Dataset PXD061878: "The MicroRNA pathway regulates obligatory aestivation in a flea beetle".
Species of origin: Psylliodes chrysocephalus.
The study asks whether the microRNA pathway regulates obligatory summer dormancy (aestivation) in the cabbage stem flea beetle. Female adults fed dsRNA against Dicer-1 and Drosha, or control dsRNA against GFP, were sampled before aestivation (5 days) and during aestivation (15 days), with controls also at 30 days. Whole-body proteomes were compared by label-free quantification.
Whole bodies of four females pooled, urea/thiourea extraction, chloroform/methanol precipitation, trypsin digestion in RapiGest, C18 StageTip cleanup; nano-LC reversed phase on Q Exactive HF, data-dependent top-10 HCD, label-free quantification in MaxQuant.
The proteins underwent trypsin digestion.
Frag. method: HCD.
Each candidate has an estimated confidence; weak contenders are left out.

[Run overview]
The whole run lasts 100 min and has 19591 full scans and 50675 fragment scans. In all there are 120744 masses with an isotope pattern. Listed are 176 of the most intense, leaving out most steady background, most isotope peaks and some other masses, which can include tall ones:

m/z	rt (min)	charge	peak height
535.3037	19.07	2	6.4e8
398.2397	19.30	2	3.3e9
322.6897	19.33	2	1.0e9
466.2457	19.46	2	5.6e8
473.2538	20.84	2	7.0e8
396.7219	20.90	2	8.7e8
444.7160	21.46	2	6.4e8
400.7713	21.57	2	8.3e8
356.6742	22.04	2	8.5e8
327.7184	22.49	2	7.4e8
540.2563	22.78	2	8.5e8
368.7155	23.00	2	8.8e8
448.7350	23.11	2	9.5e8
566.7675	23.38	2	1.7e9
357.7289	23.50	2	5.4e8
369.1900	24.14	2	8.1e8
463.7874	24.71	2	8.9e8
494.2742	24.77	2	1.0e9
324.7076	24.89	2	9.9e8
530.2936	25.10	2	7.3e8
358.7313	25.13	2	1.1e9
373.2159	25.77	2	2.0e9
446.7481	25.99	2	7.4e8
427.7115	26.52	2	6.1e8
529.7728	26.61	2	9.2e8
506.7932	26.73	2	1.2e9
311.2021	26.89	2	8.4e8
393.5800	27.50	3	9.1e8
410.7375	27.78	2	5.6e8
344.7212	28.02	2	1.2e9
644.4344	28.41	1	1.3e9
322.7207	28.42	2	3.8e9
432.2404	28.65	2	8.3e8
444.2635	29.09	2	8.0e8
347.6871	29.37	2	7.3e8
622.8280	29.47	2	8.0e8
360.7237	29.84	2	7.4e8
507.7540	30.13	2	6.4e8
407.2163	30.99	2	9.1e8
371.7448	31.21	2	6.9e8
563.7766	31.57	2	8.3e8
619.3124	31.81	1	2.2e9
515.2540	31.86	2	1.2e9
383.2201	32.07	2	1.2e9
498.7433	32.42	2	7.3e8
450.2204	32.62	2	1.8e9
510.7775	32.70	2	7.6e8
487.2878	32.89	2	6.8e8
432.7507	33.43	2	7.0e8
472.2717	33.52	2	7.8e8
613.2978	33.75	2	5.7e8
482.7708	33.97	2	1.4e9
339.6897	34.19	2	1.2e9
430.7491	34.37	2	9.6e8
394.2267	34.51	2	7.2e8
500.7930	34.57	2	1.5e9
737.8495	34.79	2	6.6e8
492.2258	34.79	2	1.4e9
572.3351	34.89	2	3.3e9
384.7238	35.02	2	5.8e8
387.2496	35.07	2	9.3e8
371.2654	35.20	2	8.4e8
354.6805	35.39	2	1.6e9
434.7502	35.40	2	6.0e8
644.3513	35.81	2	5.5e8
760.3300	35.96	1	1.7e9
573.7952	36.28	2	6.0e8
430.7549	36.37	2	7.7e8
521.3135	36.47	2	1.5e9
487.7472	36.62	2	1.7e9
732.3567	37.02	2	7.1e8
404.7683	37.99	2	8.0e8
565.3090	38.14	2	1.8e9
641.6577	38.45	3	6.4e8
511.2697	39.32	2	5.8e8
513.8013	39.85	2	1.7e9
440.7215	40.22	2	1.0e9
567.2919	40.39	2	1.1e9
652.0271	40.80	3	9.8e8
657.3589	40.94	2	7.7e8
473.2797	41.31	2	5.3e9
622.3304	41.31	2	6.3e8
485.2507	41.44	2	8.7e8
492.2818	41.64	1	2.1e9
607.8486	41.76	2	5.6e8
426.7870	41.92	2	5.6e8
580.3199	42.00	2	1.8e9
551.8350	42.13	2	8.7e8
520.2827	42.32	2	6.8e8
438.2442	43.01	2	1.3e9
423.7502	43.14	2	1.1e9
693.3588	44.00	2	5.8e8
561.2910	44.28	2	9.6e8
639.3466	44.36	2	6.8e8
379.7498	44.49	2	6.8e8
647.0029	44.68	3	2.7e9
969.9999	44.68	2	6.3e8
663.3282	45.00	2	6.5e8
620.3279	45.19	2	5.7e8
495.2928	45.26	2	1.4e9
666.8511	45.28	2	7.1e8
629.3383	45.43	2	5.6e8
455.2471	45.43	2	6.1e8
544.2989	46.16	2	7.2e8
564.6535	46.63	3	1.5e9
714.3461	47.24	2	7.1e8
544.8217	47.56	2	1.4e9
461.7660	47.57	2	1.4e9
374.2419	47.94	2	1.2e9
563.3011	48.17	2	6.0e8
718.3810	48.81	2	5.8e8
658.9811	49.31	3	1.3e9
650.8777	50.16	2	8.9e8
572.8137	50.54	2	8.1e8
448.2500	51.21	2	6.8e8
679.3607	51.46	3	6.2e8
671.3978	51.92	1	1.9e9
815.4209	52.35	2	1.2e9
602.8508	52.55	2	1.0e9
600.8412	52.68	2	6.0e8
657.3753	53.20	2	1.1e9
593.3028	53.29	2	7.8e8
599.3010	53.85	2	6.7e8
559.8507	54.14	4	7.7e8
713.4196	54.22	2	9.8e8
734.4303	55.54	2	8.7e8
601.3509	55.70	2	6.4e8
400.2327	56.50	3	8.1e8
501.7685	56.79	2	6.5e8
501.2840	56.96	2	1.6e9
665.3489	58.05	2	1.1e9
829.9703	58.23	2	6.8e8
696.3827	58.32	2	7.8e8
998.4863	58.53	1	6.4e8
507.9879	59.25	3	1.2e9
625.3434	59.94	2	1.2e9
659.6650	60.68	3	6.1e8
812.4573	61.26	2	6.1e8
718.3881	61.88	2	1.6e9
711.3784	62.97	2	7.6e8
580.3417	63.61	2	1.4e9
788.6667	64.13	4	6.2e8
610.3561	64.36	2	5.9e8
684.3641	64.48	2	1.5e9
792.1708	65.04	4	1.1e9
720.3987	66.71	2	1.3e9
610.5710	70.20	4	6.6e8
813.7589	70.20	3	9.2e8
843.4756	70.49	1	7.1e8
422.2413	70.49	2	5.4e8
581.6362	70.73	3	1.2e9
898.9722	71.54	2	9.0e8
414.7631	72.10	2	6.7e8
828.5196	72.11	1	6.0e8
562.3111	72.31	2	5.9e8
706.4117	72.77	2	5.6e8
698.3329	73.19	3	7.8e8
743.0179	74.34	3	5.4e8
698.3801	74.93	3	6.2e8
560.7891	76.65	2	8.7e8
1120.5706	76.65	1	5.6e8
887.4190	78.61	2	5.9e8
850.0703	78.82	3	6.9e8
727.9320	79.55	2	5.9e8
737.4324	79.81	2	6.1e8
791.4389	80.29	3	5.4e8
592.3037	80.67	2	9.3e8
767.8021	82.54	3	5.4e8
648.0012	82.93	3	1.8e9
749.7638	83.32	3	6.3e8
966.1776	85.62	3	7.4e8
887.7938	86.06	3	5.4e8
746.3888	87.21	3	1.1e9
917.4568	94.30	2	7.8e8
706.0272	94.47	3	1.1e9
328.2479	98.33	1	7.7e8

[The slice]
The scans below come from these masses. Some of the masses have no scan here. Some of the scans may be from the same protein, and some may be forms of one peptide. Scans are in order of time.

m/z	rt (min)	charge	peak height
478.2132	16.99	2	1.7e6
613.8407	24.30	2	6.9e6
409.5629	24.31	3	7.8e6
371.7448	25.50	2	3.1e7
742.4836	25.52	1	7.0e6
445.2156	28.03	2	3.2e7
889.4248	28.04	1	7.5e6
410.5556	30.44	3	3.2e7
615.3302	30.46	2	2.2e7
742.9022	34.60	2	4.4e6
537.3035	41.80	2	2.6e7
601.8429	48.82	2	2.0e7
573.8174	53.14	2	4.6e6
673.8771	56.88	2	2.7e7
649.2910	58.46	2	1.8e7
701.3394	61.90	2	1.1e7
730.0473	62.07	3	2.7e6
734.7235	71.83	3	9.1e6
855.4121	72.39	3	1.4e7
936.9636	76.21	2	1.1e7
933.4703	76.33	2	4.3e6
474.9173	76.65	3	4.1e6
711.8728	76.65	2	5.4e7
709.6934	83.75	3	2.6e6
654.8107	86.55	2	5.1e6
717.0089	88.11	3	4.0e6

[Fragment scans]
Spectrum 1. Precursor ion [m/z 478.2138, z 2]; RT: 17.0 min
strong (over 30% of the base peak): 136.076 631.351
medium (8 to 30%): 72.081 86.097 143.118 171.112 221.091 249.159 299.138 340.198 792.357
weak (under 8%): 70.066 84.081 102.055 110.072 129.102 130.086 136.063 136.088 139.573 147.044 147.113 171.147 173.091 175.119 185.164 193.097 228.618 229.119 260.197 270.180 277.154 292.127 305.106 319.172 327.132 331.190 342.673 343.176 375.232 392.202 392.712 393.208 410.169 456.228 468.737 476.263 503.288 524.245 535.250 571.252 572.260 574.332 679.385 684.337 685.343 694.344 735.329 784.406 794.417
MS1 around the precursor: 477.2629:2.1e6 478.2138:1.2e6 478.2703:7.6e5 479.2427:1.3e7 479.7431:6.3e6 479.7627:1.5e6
Peak assignments: y1 = 147.113, y2 = 260.197, y4 = 535.250, y6 = 735.329, y7 = 792.357, b2 = 221.091, b3 = 292.127, y1-H2O = 129.102, y1-NH3 = 130.086, a2 = 193.097, imm K-NH3 = 84.081, imm L/I = 86.097, imm E = 102.055, imm Y = 136.076
Plausible peptides:
1. YGAEDC[Carbamidomethyl]IK (99%)

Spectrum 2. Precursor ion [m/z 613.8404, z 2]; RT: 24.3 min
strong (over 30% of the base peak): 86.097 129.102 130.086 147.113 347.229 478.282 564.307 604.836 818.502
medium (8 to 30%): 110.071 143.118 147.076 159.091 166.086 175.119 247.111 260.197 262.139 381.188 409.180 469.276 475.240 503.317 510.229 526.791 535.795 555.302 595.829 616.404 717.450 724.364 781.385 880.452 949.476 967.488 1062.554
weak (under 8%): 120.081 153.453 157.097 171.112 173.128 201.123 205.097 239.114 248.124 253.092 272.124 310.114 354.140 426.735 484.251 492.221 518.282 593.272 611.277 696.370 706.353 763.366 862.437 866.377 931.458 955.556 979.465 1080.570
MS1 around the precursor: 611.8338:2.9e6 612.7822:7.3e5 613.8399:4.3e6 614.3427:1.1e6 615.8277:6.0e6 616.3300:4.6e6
Peak assignments: y1 = 147.113, y2 = 260.197, y3 = 347.229, y5 = 503.317, y6 = 616.404, y7 = 717.450, y8 = 818.502, y9 = 955.556, y9 2+ = 478.282, y10 2+ = 535.795, y11 2+ = 564.307, b2 = 157.097, b3 = 272.124, b4 = 409.180, b5 = 510.229, b6 = 611.277, b7 = 724.364, b8 = 781.385, b9 = 880.452, b10 = 967.488, b10 2+ = 484.251, b11 = 1080.570, y1-NH3 = 130.086, y9-H2O 2+ = 469.276, y10-H2O 2+ = 526.791, y11-H2O 2+ = 555.302, b5-H2O = 492.221, b6-H2O = 593.272, b7-H2O = 706.353, b8-H2O = 763.366, b9-H2O = 862.437, b10-H2O = 949.476, b10-H2O 2+ = 475.240, b11-H2O = 1062.554, a2 = 129.102, a4 = 381.188, a7 = 696.370, prec-H2O 2+ = 604.836, int(LG-CO) = 143.118, int(LG) = 171.112, int(SL-CO) = 173.128, int(SL) = 201.123, int(HT) = 239.114, int(DH) = 253.092, int(GDH) = 310.114, int(DHT) = 354.140, imm L/I = 86.097, imm H = 110.071
Plausible peptides:
1. VGDHTTLGVSLK (99%)

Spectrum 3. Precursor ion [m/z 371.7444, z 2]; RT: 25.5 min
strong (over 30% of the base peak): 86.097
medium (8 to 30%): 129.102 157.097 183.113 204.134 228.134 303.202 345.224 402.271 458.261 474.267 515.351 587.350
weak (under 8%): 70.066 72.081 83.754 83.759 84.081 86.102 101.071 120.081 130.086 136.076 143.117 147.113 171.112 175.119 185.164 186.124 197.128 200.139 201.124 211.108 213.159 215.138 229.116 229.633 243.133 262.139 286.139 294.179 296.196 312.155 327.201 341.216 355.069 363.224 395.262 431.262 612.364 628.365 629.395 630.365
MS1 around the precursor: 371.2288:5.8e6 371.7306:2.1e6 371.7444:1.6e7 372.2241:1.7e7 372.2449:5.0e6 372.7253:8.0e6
Peak assignments: y1 = 147.113, y2 = 204.134, y3 = 303.202, y4 = 402.271, y5 = 515.351, y6 = 629.395, b2 = 228.134, b3 = 341.216, y1-H2O = 129.102, y1-NH3 = 130.086, y2-H2O = 186.124, y6-NH3 = 612.364, b2-NH3 = 211.108, a2 = 200.139, int(VG) = 157.097, int(IV-CO) = 185.164, int(IV) = 213.159, int(NIV) = 327.201, imm V = 72.081, imm K-NH3 = 84.081, imm L/I = 86.097
Plausible peptides:
1. LNIVVGK (98%)

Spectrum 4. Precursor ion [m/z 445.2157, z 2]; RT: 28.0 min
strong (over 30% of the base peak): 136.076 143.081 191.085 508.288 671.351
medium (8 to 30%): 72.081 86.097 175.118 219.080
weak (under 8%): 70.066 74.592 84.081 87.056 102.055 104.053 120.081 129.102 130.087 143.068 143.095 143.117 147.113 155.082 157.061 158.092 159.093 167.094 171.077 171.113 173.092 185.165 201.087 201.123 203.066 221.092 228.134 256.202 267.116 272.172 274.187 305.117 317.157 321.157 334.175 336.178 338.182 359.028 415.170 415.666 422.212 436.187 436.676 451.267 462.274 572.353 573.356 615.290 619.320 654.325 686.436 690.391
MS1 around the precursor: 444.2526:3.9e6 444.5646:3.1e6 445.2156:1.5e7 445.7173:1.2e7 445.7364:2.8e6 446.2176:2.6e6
Peak assignments: y1 = 175.118, y2 = 338.182, y3 = 451.267, y4 = 508.288, y5 = 671.351, y5 2+ = 336.178, b2 = 219.080, y1-NH3 = 158.092, y2-NH3 = 321.157, y5-NH3 = 654.325, a2 = 191.085, int(GL-CO) = 143.117, int(GL) = 171.113, int(YG) = 221.092, int(YGL) = 334.175, imm L/I = 86.097, imm M = 104.053, imm Y = 136.076
Plausible peptides:
1. SMYGLYR (98%)

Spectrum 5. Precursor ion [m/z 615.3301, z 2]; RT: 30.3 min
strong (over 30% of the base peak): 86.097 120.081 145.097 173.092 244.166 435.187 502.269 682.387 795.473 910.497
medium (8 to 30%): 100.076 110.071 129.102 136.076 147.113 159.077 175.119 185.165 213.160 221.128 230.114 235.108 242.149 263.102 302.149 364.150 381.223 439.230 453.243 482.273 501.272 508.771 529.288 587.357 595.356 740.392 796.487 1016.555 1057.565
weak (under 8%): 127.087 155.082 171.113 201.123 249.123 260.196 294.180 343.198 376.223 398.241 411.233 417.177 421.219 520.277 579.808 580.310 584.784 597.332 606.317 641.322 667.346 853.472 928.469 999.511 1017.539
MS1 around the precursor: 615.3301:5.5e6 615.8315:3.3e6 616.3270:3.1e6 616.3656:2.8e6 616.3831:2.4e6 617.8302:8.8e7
Peak assignments: y1 = 147.113, y2 = 244.166, y3 = 381.223, y4 = 482.273, y5 = 595.356, y6 = 682.387, y7 = 795.473, y7 2+ = 398.241, y8 = 910.497, y9 = 1057.565, y9 2+ = 529.288, y10 2+ = 579.808, b2 = 173.092, b4 = 435.187, y1-H2O = 129.102, y9-H2O 2+ = 520.277, b2-H2O = 155.082, b3-H2O = 302.149, b4-H2O = 417.177, a2 = 145.097, int(IS) = 201.123, int(TF-CO) = 221.128, int(FD-CO) = 235.108, int(TF) = 249.123, int(FD) = 263.102, int(TFD) = 364.150, int(SITH) = 439.230, imm L/I = 86.097, imm H = 110.071, imm F = 120.081, y10 2+ M+1 = 580.310
Plausible peptides:
1. ATFDISITHPK (99%)

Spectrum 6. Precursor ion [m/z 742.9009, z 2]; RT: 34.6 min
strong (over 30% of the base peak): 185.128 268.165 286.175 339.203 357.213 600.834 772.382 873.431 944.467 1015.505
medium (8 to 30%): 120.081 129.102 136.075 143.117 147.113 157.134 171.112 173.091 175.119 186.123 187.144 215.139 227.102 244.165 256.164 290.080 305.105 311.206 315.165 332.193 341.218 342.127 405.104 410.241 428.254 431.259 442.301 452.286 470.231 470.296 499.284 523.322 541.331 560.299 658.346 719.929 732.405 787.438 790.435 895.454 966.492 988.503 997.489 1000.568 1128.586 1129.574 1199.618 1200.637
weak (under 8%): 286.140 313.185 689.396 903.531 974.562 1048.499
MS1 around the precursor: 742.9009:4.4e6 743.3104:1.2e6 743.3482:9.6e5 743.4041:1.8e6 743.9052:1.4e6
Peak assignments: y1 = 147.113, y3 = 332.193, y4 = 431.259, y5 = 560.299, y7 = 772.382, y8 = 873.431, y9 = 944.467, y10 = 1015.505, y11 = 1128.586, y12 = 1199.618, b2 = 185.128, b3 = 286.175, b4 = 357.213, b5 = 470.296, b6 = 541.331, y1-H2O = 129.102, y3-NH3 = 315.165, y10-H2O = 997.489, b3-H2O = 268.165, b4-H2O = 339.203, b5-H2O = 452.286, b6-H2O = 523.322, a2 = 157.134, a5 = 442.301, int(TA) = 173.091, int(LT-CO) = 187.144, int(LT) = 215.139, int(AIA) = 256.164, int(PDE) = 342.127
Plausible peptides:
1. ALTAIAATPDEVNAK (99%)

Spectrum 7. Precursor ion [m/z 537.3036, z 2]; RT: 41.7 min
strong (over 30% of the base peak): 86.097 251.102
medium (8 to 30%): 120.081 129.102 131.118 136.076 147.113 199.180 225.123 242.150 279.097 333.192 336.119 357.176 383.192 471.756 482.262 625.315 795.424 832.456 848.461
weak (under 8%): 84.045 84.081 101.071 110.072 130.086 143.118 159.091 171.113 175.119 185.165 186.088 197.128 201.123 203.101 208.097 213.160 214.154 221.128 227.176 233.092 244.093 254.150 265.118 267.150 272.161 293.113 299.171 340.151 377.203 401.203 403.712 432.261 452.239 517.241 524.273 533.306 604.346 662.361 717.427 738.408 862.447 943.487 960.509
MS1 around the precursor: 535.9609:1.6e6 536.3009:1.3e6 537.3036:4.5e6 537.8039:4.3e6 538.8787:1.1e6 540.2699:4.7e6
Peak assignments: y1 = 147.113, y2 = 333.192, y3 = 432.261, y4 = 533.306, y5 = 604.346, y6 = 717.427, y7 = 832.456, y8 = 960.509, b2 = 242.150, b3 = 357.176, y1-H2O = 129.102, y1-NH3 = 130.086, y8-NH3 = 943.487, y8-H2O 2+ = 471.756, b2-NH3 = 225.123, b3-NH3 = 340.151, b5-NH3 = 524.273, b6-NH3 = 625.315, a2 = 214.154, int(TV) = 201.123, int(QD) = 244.093, int(ATV-H2O) = 254.150, int(ATV) = 272.161, int(DLAT) = 401.203, imm Q-NH3 = 84.045, imm K-NH3 = 84.081, imm L/I = 86.097, imm Q = 101.071, imm W = 159.091
Plausible peptides:
1. IQDLATVWK (99%)
Looks chimeric with: DYGLTFTEK/2 at m/z 537.26, with b2 = 279.097, b3 = 336.119, y3 = 377.203, y6 = 738.408, y7 = 795.424

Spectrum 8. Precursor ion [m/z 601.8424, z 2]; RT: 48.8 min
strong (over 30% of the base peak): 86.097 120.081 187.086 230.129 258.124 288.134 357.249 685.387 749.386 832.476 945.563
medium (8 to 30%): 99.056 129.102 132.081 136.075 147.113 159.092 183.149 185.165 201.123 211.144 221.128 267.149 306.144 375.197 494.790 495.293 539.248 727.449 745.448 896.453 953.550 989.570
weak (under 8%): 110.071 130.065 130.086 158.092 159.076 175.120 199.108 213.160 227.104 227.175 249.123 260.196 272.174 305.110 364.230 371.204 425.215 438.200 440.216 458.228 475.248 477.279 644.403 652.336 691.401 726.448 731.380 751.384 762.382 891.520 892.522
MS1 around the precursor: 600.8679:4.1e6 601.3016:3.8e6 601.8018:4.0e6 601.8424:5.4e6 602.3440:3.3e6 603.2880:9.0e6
Peak assignments: y1 = 147.113, y2 = 260.196, y3 = 357.249, y6 = 644.403, y7 = 745.448, y8 = 832.476, y9 = 945.563, b2 = 258.124, b3 = 371.204, y1-H2O = 129.102, y1-NH3 = 130.086, a2 = 230.129, imm L/I = 86.097, imm W = 159.092
Plausible peptides:
1. AWLSTSSIPIK (99%)

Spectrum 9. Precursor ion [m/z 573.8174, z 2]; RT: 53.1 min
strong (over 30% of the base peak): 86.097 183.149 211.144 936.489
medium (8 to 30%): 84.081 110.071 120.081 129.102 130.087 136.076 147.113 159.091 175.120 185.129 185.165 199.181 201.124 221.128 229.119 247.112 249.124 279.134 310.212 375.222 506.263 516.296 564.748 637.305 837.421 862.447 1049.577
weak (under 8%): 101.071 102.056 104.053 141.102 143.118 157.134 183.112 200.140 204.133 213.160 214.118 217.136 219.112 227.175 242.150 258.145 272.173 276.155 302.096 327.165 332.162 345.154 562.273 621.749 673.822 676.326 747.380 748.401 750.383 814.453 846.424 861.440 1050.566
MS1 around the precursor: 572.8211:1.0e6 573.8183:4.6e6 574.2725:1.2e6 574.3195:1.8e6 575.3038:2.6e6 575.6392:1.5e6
Peak assignments: y1 = 147.113, y2 = 276.155, y3 = 375.222, y4 = 506.263, y5 = 637.305, y6 = 750.383, y7 = 837.421, y8 = 936.489, y9 = 1049.577, b2 = 211.144, b3 = 310.212, y1-H2O = 129.102, y1-NH3 = 130.087, y2-H2O = 258.145, a2 = 183.149, int(SL-H2O) = 183.112, int(LV-CO) = 185.165, int(SL) = 201.124, int(LV) = 213.160, int(VE) = 229.119, int(SLM) = 332.162, imm K-NH3 = 84.081, imm L/I = 86.097, imm E = 102.056, imm M = 104.053
Plausible peptides:
1. PLVSLMMVEK (99%)

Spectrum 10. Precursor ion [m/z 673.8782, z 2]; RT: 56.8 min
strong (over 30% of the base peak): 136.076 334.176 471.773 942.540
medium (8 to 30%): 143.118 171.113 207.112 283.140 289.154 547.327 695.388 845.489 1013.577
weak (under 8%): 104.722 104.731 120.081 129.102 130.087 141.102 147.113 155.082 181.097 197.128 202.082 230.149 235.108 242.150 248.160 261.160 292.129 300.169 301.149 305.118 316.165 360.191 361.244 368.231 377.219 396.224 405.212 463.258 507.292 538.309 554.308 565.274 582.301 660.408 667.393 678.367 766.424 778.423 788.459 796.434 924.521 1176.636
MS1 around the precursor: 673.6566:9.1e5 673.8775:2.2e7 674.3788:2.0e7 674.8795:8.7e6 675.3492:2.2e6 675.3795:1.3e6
Peak assignments: y1 = 147.113, y2 = 248.160, y3 = 361.244, y4 = 547.327, y5 = 660.408, y6 = 788.459, y7 = 845.489, y8 = 942.540, y8 2+ = 471.773, y9 = 1013.577, y9 2+ = 507.292, y10 = 1176.636, b2 = 171.113, b3 = 334.176, b4 = 405.212, y1-H2O = 129.102, y1-NH3 = 130.087, y2-H2O = 230.149, y8-H2O = 924.521, y8-NH3 2+ = 463.258, b3-H2O = 316.165, a2 = 143.118, a4 = 377.219, int(PG) = 155.082, int(YA-CO) = 207.112, int(YA) = 235.108, int(QL) = 242.150, int(PGQ) = 283.140, int(LW) = 300.169, int(PGQL) = 396.224, int(PGQLW) = 582.301, int(PGQLWL) = 695.388, imm Y = 136.076
Plausible peptides:
1. GLYAPGQLWLTK (99%)

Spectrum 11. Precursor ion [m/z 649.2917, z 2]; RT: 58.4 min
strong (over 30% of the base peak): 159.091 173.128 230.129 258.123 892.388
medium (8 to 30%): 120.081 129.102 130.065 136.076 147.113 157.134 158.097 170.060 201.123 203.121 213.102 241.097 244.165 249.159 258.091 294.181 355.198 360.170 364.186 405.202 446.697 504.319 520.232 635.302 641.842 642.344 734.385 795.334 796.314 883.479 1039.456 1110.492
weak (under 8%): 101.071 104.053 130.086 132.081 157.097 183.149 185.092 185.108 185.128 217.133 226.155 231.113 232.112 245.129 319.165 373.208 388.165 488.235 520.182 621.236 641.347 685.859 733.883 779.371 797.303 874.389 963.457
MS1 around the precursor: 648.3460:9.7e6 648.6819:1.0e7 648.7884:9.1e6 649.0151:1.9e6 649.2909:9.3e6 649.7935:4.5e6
Peak assignments: y1 = 147.113, y2 = 244.165, y3 = 373.208, y4 = 488.235, y5 = 635.302, y6 = 795.334, y7 = 892.388, y7 2+ = 446.697, y8 = 1039.456, y8 2+ = 520.232, y9 = 1110.492, b2 = 258.123, y1-H2O = 129.102, y1-NH3 = 130.086, y2-H2O = 226.155, y3-H2O = 355.198, a2 = 230.129, int(FP-CO) = 217.133, int(FP) = 245.129, int(PC[Carbamidomethyl]) = 258.091, imm F = 120.081, imm W = 159.091
Plausible peptides:
1. WAFPC[Carbamidomethyl]FDEPK picked at isotope +1 (99%)

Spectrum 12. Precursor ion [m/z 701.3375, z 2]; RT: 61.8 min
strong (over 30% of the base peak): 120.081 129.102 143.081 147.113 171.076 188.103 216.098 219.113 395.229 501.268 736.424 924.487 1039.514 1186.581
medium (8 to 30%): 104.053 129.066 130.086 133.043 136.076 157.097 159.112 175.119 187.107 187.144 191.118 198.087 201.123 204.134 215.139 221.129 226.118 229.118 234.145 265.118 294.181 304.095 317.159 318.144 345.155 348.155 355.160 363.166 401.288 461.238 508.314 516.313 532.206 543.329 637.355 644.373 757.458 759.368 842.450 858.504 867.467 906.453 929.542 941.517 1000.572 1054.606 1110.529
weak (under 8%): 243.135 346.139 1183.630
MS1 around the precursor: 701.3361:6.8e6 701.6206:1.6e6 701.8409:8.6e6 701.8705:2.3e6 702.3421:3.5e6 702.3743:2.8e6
Peak assignments: y1 = 147.113, y2 = 294.181, y3 = 395.229, y4 = 508.314, y5 = 637.355, y6 = 736.424, y7 = 867.467, y8 = 924.487, y9 = 1039.514, y10 = 1186.581, b2 = 216.098, b3 = 363.166, y1-H2O = 129.102, y1-NH3 = 130.086, b2-H2O = 198.087, b3-H2O = 345.155, b3-NH3 = 346.139, a2 = 188.103, int(IT-CO) = 187.144, int(VE-CO) = 201.123, int(IT) = 215.139, int(VE) = 229.118, int(EI) = 243.135, int(DGM) = 304.095, imm M = 104.053, imm F = 120.081
Plausible peptides:
1. NTFDGMVEITFK (99%)
Looks chimeric with: LKQEYFMC[Carbamidomethyl]AATLQDIIR/3 at m/z 700.69, with y1 = 175.119, y3 = 401.288, y4 = 516.313, y5 = 644.373, y6 = 757.458, y7 = 858.504, y8 = 929.542, y9 = 1000.572

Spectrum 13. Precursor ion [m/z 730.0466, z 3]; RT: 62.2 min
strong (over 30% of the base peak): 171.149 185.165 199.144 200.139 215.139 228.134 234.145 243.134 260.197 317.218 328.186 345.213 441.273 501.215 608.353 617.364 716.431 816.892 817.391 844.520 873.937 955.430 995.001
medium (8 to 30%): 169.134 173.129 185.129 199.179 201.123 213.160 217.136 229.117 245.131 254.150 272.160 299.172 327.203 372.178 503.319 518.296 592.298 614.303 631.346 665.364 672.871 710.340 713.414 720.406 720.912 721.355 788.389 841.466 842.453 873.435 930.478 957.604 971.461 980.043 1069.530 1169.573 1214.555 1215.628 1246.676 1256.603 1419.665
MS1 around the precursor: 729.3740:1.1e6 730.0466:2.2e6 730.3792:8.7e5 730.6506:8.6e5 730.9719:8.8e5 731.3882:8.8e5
Peak assignments: y2 = 234.145, y5 = 592.298, y8 = 955.430, y10 = 1169.573, y11 = 1256.603, y12 = 1419.665, y12 2+ = 710.340, y14 2+ = 788.389, y15 2+ = 816.892, y16 2+ = 873.435, b2 = 199.144, b3 = 328.186, b4 = 441.273, a2 = 171.149, int(IGG) = 228.134, int(IGGV) = 327.203, y15 2+ M+1 = 817.391, y16 2+ M+1 = 873.937
Plausible peptides:
1. VVELIGGVYSTLSFEKDDSK picked at isotope +2 (99%)

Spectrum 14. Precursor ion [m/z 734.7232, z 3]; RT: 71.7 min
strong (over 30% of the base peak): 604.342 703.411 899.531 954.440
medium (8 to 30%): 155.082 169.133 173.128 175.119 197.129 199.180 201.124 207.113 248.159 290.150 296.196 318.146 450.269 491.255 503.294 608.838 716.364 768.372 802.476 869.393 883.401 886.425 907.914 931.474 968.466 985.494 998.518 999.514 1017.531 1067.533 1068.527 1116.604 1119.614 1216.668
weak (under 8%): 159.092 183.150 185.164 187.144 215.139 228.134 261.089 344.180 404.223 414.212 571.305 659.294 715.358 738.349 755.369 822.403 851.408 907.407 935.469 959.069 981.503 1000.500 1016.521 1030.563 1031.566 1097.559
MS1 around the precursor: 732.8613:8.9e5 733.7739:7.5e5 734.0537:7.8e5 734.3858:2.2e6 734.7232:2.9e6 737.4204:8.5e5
Peak assignments: y1 = 175.119, y3 = 404.223, y4 = 503.294, y5 = 604.342, y6 = 703.411, y7 = 802.476, y8 = 899.531, y8 2+ = 450.269, y10 = 1119.614, y11 = 1216.668, y11 2+ = 608.838, b5 = 659.294, b7 = 886.425, b8 = 985.494, b7-NH3 = 869.393, b8-NH3 = 968.466, int(PG) = 155.082, int(VP-CO) = 169.133, int(VT-CO) = 173.128, int(VP) = 197.129, int(VT) = 201.124, int(LN) = 228.134, int(PVV) = 296.196, int(PGY) = 318.146, int(NWL) = 414.212, imm W = 159.092
Plausible peptides:
1. VMQNWLNVPGYPVVTVTQR picked at isotope +1 (99%)

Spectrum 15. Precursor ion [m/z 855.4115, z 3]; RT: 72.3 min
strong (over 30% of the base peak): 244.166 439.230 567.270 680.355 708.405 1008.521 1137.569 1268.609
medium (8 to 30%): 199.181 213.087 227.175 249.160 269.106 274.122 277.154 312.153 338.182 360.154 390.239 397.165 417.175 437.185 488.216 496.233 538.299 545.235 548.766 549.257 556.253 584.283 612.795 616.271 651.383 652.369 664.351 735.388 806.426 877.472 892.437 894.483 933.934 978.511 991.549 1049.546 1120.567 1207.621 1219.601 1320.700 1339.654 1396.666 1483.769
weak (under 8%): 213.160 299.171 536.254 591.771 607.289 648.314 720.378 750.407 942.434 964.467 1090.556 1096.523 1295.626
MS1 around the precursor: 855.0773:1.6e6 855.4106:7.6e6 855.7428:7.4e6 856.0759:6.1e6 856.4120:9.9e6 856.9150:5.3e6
Peak assignments: y2 = 338.182, y3 = 439.230, y4 = 538.299, y5 = 651.383, y6 = 708.405, y7 = 894.483, y8 = 1008.521, y9 = 1137.569, y10 = 1268.609, y11 = 1339.654, y12 = 1396.666, y17 2+ = 942.434, b2 = 269.106, b3 = 397.165, b4 = 496.233, b5 = 567.270, b6 = 680.355, b8 = 892.437, b10 = 1096.523, b10 2+ = 548.766, b11 2+ = 584.283, b12 2+ = 612.795, b13 = 1295.626, b13 2+ = 648.314, y17-NH3 2+ = 933.934, b5-H2O = 549.257, int(PD) = 213.087, int(LV) = 213.160, int(QVA) = 299.171, int(PDF) = 360.154, int(PDFG) = 417.175, int(PDFGA) = 488.216, int(PDFGAG) = 545.235
Plausible peptides:
1. MHQVAIPDFGAGAMENWGLVTYR picked at isotope +1 (99%)

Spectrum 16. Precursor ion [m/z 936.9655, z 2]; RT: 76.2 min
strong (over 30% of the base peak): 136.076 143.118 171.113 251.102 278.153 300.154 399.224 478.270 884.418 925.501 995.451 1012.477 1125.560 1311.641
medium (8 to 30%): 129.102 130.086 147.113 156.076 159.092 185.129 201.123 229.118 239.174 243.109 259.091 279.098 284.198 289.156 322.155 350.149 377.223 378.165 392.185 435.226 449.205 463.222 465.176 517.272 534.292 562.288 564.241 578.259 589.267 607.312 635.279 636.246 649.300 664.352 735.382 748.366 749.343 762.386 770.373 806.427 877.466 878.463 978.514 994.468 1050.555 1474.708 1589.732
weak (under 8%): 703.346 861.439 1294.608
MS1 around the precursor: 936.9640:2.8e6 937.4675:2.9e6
Peak assignments: y1 = 147.113, y2 = 278.153, y3 = 377.223, y4 = 478.270, y5 = 607.312, y6 = 770.373, y7 = 884.418, y8 = 1012.477, y9 = 1125.560, y10 = 1311.641, y11 = 1474.708, y12 = 1589.732, b2 = 171.113, b3 = 284.198, b4 = 399.224, b5 = 562.288, b6 = 748.366, y1-H2O = 129.102, y1-NH3 = 130.086, y8-H2O = 994.468, y8-NH3 = 995.451, y10-NH3 = 1294.608, a2 = 143.118, a5 = 534.292, int(AL) = 185.129, int(TV) = 201.123, int(LD) = 229.118, int(QN) = 243.109, int(DY-CO) = 251.102, int(DY) = 279.098, int(ALD) = 300.154, int(YW-CO) = 322.155, int(YW) = 350.149, int(LDY) = 392.185, int(ALDY) = 463.222, int(DYW) = 465.176, int(LDYW) = 578.259, imm Y = 136.076, imm W = 159.092
Plausible peptides:
1. VALDYWLQNYETVMK (99%)

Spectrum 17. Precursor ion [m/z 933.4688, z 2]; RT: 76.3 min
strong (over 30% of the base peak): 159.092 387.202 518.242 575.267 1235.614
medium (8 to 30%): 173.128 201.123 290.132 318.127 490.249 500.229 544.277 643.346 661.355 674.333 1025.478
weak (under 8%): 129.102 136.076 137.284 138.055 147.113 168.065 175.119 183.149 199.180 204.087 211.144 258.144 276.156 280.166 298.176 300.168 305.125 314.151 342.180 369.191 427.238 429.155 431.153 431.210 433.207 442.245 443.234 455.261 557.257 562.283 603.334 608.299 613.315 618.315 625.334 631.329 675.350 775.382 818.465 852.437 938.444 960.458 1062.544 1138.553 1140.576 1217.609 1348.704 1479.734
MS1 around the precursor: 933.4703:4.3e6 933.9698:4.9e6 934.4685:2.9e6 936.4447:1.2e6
Peak assignments: y1 = 147.113, y2 = 276.156, y5 = 575.267, y6 = 674.333, y7 = 775.382, y8 = 938.444, y9 = 1025.478, y10 = 1138.553, y11 = 1235.614, y11 2+ = 618.315, y12 = 1348.704, y13 = 1479.734, b2 = 201.123, b3 = 387.202, b4 = 518.242, b5 = 631.329, y1-H2O = 129.102, y2-H2O = 258.144, y5-H2O = 557.257, y11-H2O = 1217.609, b3-H2O = 369.191, b4-H2O = 500.229, b5-H2O = 613.315, a2 = 173.128, a4 = 490.249, a5 = 603.334, int(IP-CO) = 183.149, int(IP) = 211.144, int(PIS-H2O) = 280.166, int(WM-CO) = 290.132, int(PIS) = 298.176, int(IW) = 300.168, int(WM) = 318.127, int(IWM) = 431.210, int(PISYT) = 562.283, int(PISYTV) = 661.355, imm Y = 136.076, imm W = 159.092
Plausible peptides:
1. SIWMIPISYTVPSDEK (99%)

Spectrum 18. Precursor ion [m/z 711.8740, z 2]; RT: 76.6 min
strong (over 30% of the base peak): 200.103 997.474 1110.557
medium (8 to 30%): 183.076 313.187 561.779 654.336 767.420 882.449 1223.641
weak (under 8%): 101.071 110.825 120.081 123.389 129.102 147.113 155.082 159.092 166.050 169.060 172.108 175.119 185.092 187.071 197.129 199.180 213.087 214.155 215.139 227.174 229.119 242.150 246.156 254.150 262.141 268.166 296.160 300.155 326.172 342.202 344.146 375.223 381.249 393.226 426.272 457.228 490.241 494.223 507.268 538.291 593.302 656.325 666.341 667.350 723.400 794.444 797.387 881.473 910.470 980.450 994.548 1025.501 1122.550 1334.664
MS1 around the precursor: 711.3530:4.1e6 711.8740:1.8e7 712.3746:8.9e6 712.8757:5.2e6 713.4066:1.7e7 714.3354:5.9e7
Peak assignments: y1 = 175.119, y2 = 246.156, y3 = 393.226, y4 = 507.268, y5 = 654.336, y6 = 767.420, y7 = 882.449, y8 = 997.474, y9 = 1110.557, y10 = 1223.641, b2 = 200.103, b3 = 313.187, b4 = 426.272, b6 = 656.325, y4-NH3 = 490.241, y8-NH3 = 980.450, y11-NH3 = 1334.664, y11-H2O 2+ = 667.350, b2-NH3 = 183.076, b3-NH3 = 296.160, a2 = 172.108, int(II-CO) = 199.180, int(QI-CO) = 214.155, int(II) = 227.174, int(ID) = 229.119, int(QI) = 242.150, int(IID) = 342.202, int(IDD) = 344.146, int(IIDD) = 457.228, imm Q = 101.071, imm F = 120.081
Plausible peptides:
1. AQIIDDLFNFAR (99%)

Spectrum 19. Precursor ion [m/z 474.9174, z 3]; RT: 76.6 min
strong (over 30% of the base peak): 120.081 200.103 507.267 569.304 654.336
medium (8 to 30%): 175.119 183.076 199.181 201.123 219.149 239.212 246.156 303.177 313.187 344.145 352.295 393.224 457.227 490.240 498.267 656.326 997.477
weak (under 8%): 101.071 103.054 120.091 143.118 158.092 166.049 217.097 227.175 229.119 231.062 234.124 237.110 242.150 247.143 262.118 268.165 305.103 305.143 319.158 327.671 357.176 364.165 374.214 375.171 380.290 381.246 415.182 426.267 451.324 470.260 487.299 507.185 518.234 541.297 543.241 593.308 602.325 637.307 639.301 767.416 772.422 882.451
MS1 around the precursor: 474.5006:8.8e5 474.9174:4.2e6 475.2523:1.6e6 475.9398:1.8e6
The same neutral mass as scan 18, in a different charge state and at about the same time. Shared peaks include that scan's y1, y2, y3, y4, y5, y6, y7 and y8.
Peak assignments: y1 = 175.119, y2 = 246.156, y3 = 393.224, y4 = 507.267, y5 = 654.336, y5 2+ = 327.671, y6 = 767.416, y7 = 882.451, y8 = 997.477, b2 = 200.103, b3 = 313.187, b4 = 426.267, b5 = 541.297, b6 = 656.326, y1-NH3 = 158.092, y4-NH3 = 490.240, y5-NH3 = 637.307, y5-NH3 2+ = 319.158, b2-NH3 = 183.076, b6-NH3 = 639.301, int(II-CO) = 199.181, int(ID-CO) = 201.123, int(II) = 227.175, int(ID) = 229.119, int(DD) = 231.062, int(FN-CO) = 234.124, int(QI) = 242.150, int(FN) = 262.118, int(IDD) = 344.145, int(IIDD) = 457.227, int(QIID) = 470.260, imm Q = 101.071, imm F = 120.081
Plausible peptides:
1. AQIIDDLFNFAR (99%)

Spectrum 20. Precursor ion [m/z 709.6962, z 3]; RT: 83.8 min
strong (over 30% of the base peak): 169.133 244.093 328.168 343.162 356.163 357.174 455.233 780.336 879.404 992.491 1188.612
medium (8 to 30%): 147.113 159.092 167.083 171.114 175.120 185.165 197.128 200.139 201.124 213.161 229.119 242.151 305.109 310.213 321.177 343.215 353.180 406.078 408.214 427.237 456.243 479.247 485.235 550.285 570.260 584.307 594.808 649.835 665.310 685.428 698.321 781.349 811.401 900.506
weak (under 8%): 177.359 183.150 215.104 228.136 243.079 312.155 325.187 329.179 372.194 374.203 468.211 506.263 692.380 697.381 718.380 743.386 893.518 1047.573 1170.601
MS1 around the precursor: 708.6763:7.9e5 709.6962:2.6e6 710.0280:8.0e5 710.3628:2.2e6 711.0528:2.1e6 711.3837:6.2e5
Peak assignments: y1 = 147.113, y3 = 321.177, y4 = 408.214, y5 = 479.247, y6 = 550.285, y7 = 665.310, y8 = 780.336, y9 = 879.404, y10 = 992.491, y12 = 1188.612, y12 2+ = 594.808, b2 = 243.079, b3 = 356.163, b4 = 455.233, b5 = 570.260, b6 = 698.321, b7 = 811.401, y12-H2O = 1170.601, y13-H2O 2+ = 649.835, a3 = 328.168, a4 = 427.237, int(PV-CO) = 169.133, int(IV-CO) = 185.165, int(PV) = 197.128, int(IV) = 213.161, int(VD) = 215.104, int(QL) = 242.151, int(DQ) = 244.093, int(PVL) = 310.213, int(QPV) = 325.187, int(VDQ) = 343.162, int(IVDQ) = 456.243, int(DQLQ) = 485.235
Plausible peptides:
1. [Gln->pyro-Glu]-QMIVDQLQPVLVDDAASSSK (99%)

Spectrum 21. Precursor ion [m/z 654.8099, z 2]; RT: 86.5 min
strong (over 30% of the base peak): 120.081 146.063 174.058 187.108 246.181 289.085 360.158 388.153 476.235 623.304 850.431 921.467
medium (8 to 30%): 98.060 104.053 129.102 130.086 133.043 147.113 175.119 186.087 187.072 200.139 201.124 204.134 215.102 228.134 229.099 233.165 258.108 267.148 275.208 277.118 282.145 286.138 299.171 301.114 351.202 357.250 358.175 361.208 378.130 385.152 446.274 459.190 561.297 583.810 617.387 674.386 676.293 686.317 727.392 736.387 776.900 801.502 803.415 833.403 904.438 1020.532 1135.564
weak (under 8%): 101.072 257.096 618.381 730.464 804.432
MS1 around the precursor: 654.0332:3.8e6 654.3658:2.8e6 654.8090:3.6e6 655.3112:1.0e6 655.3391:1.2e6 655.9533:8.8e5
Peak assignments: y1 = 147.113, y2 = 246.181, y3 = 361.208, y4 = 476.235, y5 = 623.304, y6 = 736.387, y7 = 850.431, y8 = 921.467, y9 = 1020.532, y10 = 1135.564, b1 = 174.058, b2 = 289.085, b3 = 388.153, b4 = 459.190, b6 = 686.317, y1-H2O = 129.102, y1-NH3 = 130.086, y7-NH3 = 833.403, y8-NH3 = 904.438, a1 = 146.063, a3 = 360.158, int(AN) = 186.087, int(DV-CO) = 187.108, int(NL-CO) = 200.139, int(DV) = 215.102, int(NL) = 228.134, int(DVA) = 286.138, int(ANL) = 299.171, int(FDD) = 378.130, imm M = 104.053, imm F = 120.081
Plausible peptides:
1. [Acetyl]-MDVANLFDDVK (99%)

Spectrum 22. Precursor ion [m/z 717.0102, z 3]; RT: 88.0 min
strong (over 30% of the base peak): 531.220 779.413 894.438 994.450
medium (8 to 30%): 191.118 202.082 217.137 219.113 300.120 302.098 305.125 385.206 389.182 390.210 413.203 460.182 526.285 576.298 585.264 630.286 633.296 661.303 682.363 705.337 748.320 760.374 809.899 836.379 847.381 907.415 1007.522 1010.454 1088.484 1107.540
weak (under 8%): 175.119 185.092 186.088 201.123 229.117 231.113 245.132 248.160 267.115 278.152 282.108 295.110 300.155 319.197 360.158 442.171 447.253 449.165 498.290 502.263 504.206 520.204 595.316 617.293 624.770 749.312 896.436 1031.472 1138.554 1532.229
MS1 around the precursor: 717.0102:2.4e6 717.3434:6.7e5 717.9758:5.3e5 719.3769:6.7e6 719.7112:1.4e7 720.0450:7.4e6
Peak assignments: y2 = 248.160, y3 = 319.197, y4 = 447.253, y5 = 576.298, y6 = 705.337, y7 = 836.379, y8 = 907.415, y9 = 994.450, y10 = 1107.540, y14 2+ = 760.374, y15 2+ = 809.899, b4 = 460.182, b5 = 531.220, b6 = 630.286, b4-H2O = 442.171, a2 = 231.113, int(PSD-H2O) = 282.108, int(PSD) = 300.120, int(PSDL) = 413.203, int(PSDLL) = 526.285
Plausible peptides:
1. [Gln->pyro-Glu]-QFSNAVPSDLLSAMEEQATK (99%)

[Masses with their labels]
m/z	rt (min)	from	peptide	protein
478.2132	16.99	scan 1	YGAEDC[Carbamidomethyl]IK	Aminopeptidase (A0A9P0D8E9)
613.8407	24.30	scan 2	VGDHTTLGVSLK	Aminopeptidase (A0A9P0D8E9)
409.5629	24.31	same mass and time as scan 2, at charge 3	VGDHTTLGVSLK	Aminopeptidase (A0A9P0D8E9)
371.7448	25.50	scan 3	LNIVVGK	Aminopeptidase (A0A9P0D8E9)
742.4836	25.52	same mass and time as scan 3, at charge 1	LNIVVGK	Aminopeptidase (A0A9P0D8E9)
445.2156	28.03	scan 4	SMYGLYR	Aminopeptidase (A0A9P0D8E9)
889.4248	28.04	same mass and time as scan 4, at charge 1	SMYGLYR	Aminopeptidase (A0A9P0D8E9)
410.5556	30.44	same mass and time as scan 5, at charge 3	ATFDISITHPK	Aminopeptidase (A0A9P0D8E9)
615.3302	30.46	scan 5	ATFDISITHPK	Aminopeptidase (A0A9P0D8E9)
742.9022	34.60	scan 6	ALTAIAATPDEVNAK	Aminopeptidase (A0A9P0D8E9)
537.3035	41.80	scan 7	IQDLATVWK	Aminopeptidase (A0A9P0D8E9)
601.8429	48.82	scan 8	AWLSTSSIPIK	Aminopeptidase (A0A9P0D8E9)
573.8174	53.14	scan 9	PLVSLMMVEK	26S proteasome regulatory subunit 8 (A0A9P0CSE3)
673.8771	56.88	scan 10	GLYAPGQLWLTK	Signal peptidase complex catalytic subunit SEC11 (A0A9P0G3U2)
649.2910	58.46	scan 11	WAFPC[Carbamidomethyl]FDEPK picked at isotope +1	Aminopeptidase (A0A9P0D8E9)
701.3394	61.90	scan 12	NTFDGMVEITFK	Aminopeptidase (A0A9P0D8E9)
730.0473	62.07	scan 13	VVELIGGVYSTLSFEKDDSK picked at isotope +2	Aminopeptidase (A0A9P0D8E9)
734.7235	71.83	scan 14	VMQNWLNVPGYPVVTVTQR picked at isotope +1	Aminopeptidase (A0A9P0D8E9)
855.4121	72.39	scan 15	MHQVAIPDFGAGAMENWGLVTYR picked at isotope +1	Aminopeptidase (A0A9P0D8E9)
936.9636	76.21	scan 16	VALDYWLQNYETVMK	Aminopeptidase (A0A9P0D8E9)
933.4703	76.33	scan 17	SIWMIPISYTVPSDEK	Aminopeptidase (A0A9P0D8E9)
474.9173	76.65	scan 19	AQIIDDLFNFAR	Aminopeptidase (A0A9P0D8E9)
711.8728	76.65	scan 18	AQIIDDLFNFAR	Aminopeptidase (A0A9P0D8E9)
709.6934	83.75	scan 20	[Gln->pyro-Glu]-QMIVDQLQPVLVDDAASSSK	Aminopeptidase (A0A9P0D8E9)
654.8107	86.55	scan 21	[Acetyl]-MDVANLFDDVK	Signal peptidase complex catalytic subunit SEC11 (A0A9P0G3U2)
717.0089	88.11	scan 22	[Gln->pyro-Glu]-QFSNAVPSDLLSAMEEQATK	Aminopeptidase (A0A9P0D8E9)

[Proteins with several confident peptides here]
- Scans 1, 2, 3, 4, 5, 6, 7, 8, 11, 12, 13, 14, 15, 16, 17, 18, 19, 20 and 22: 18 peptides of Aminopeptidase (PSYICH_LOCUS12118, A0A9P0D8E9). These scans cover residues 47-53, 61-72, 148-154, 179-188, 191-201, 301-323, 396-430, 467-486, 498-516, 538-553, 561-571, 620-631, 671-682, 685-704, 719-726, 812-820 and 832-846 of its 952 residues.
- Scans 10 and 21: 2 peptides of Signal peptidase complex catalytic subunit SEC11 (PSYICH_LOCUS2828, A0A9P0G3U2). These scans cover residues 1-11 and 124-135 of its 179 residues.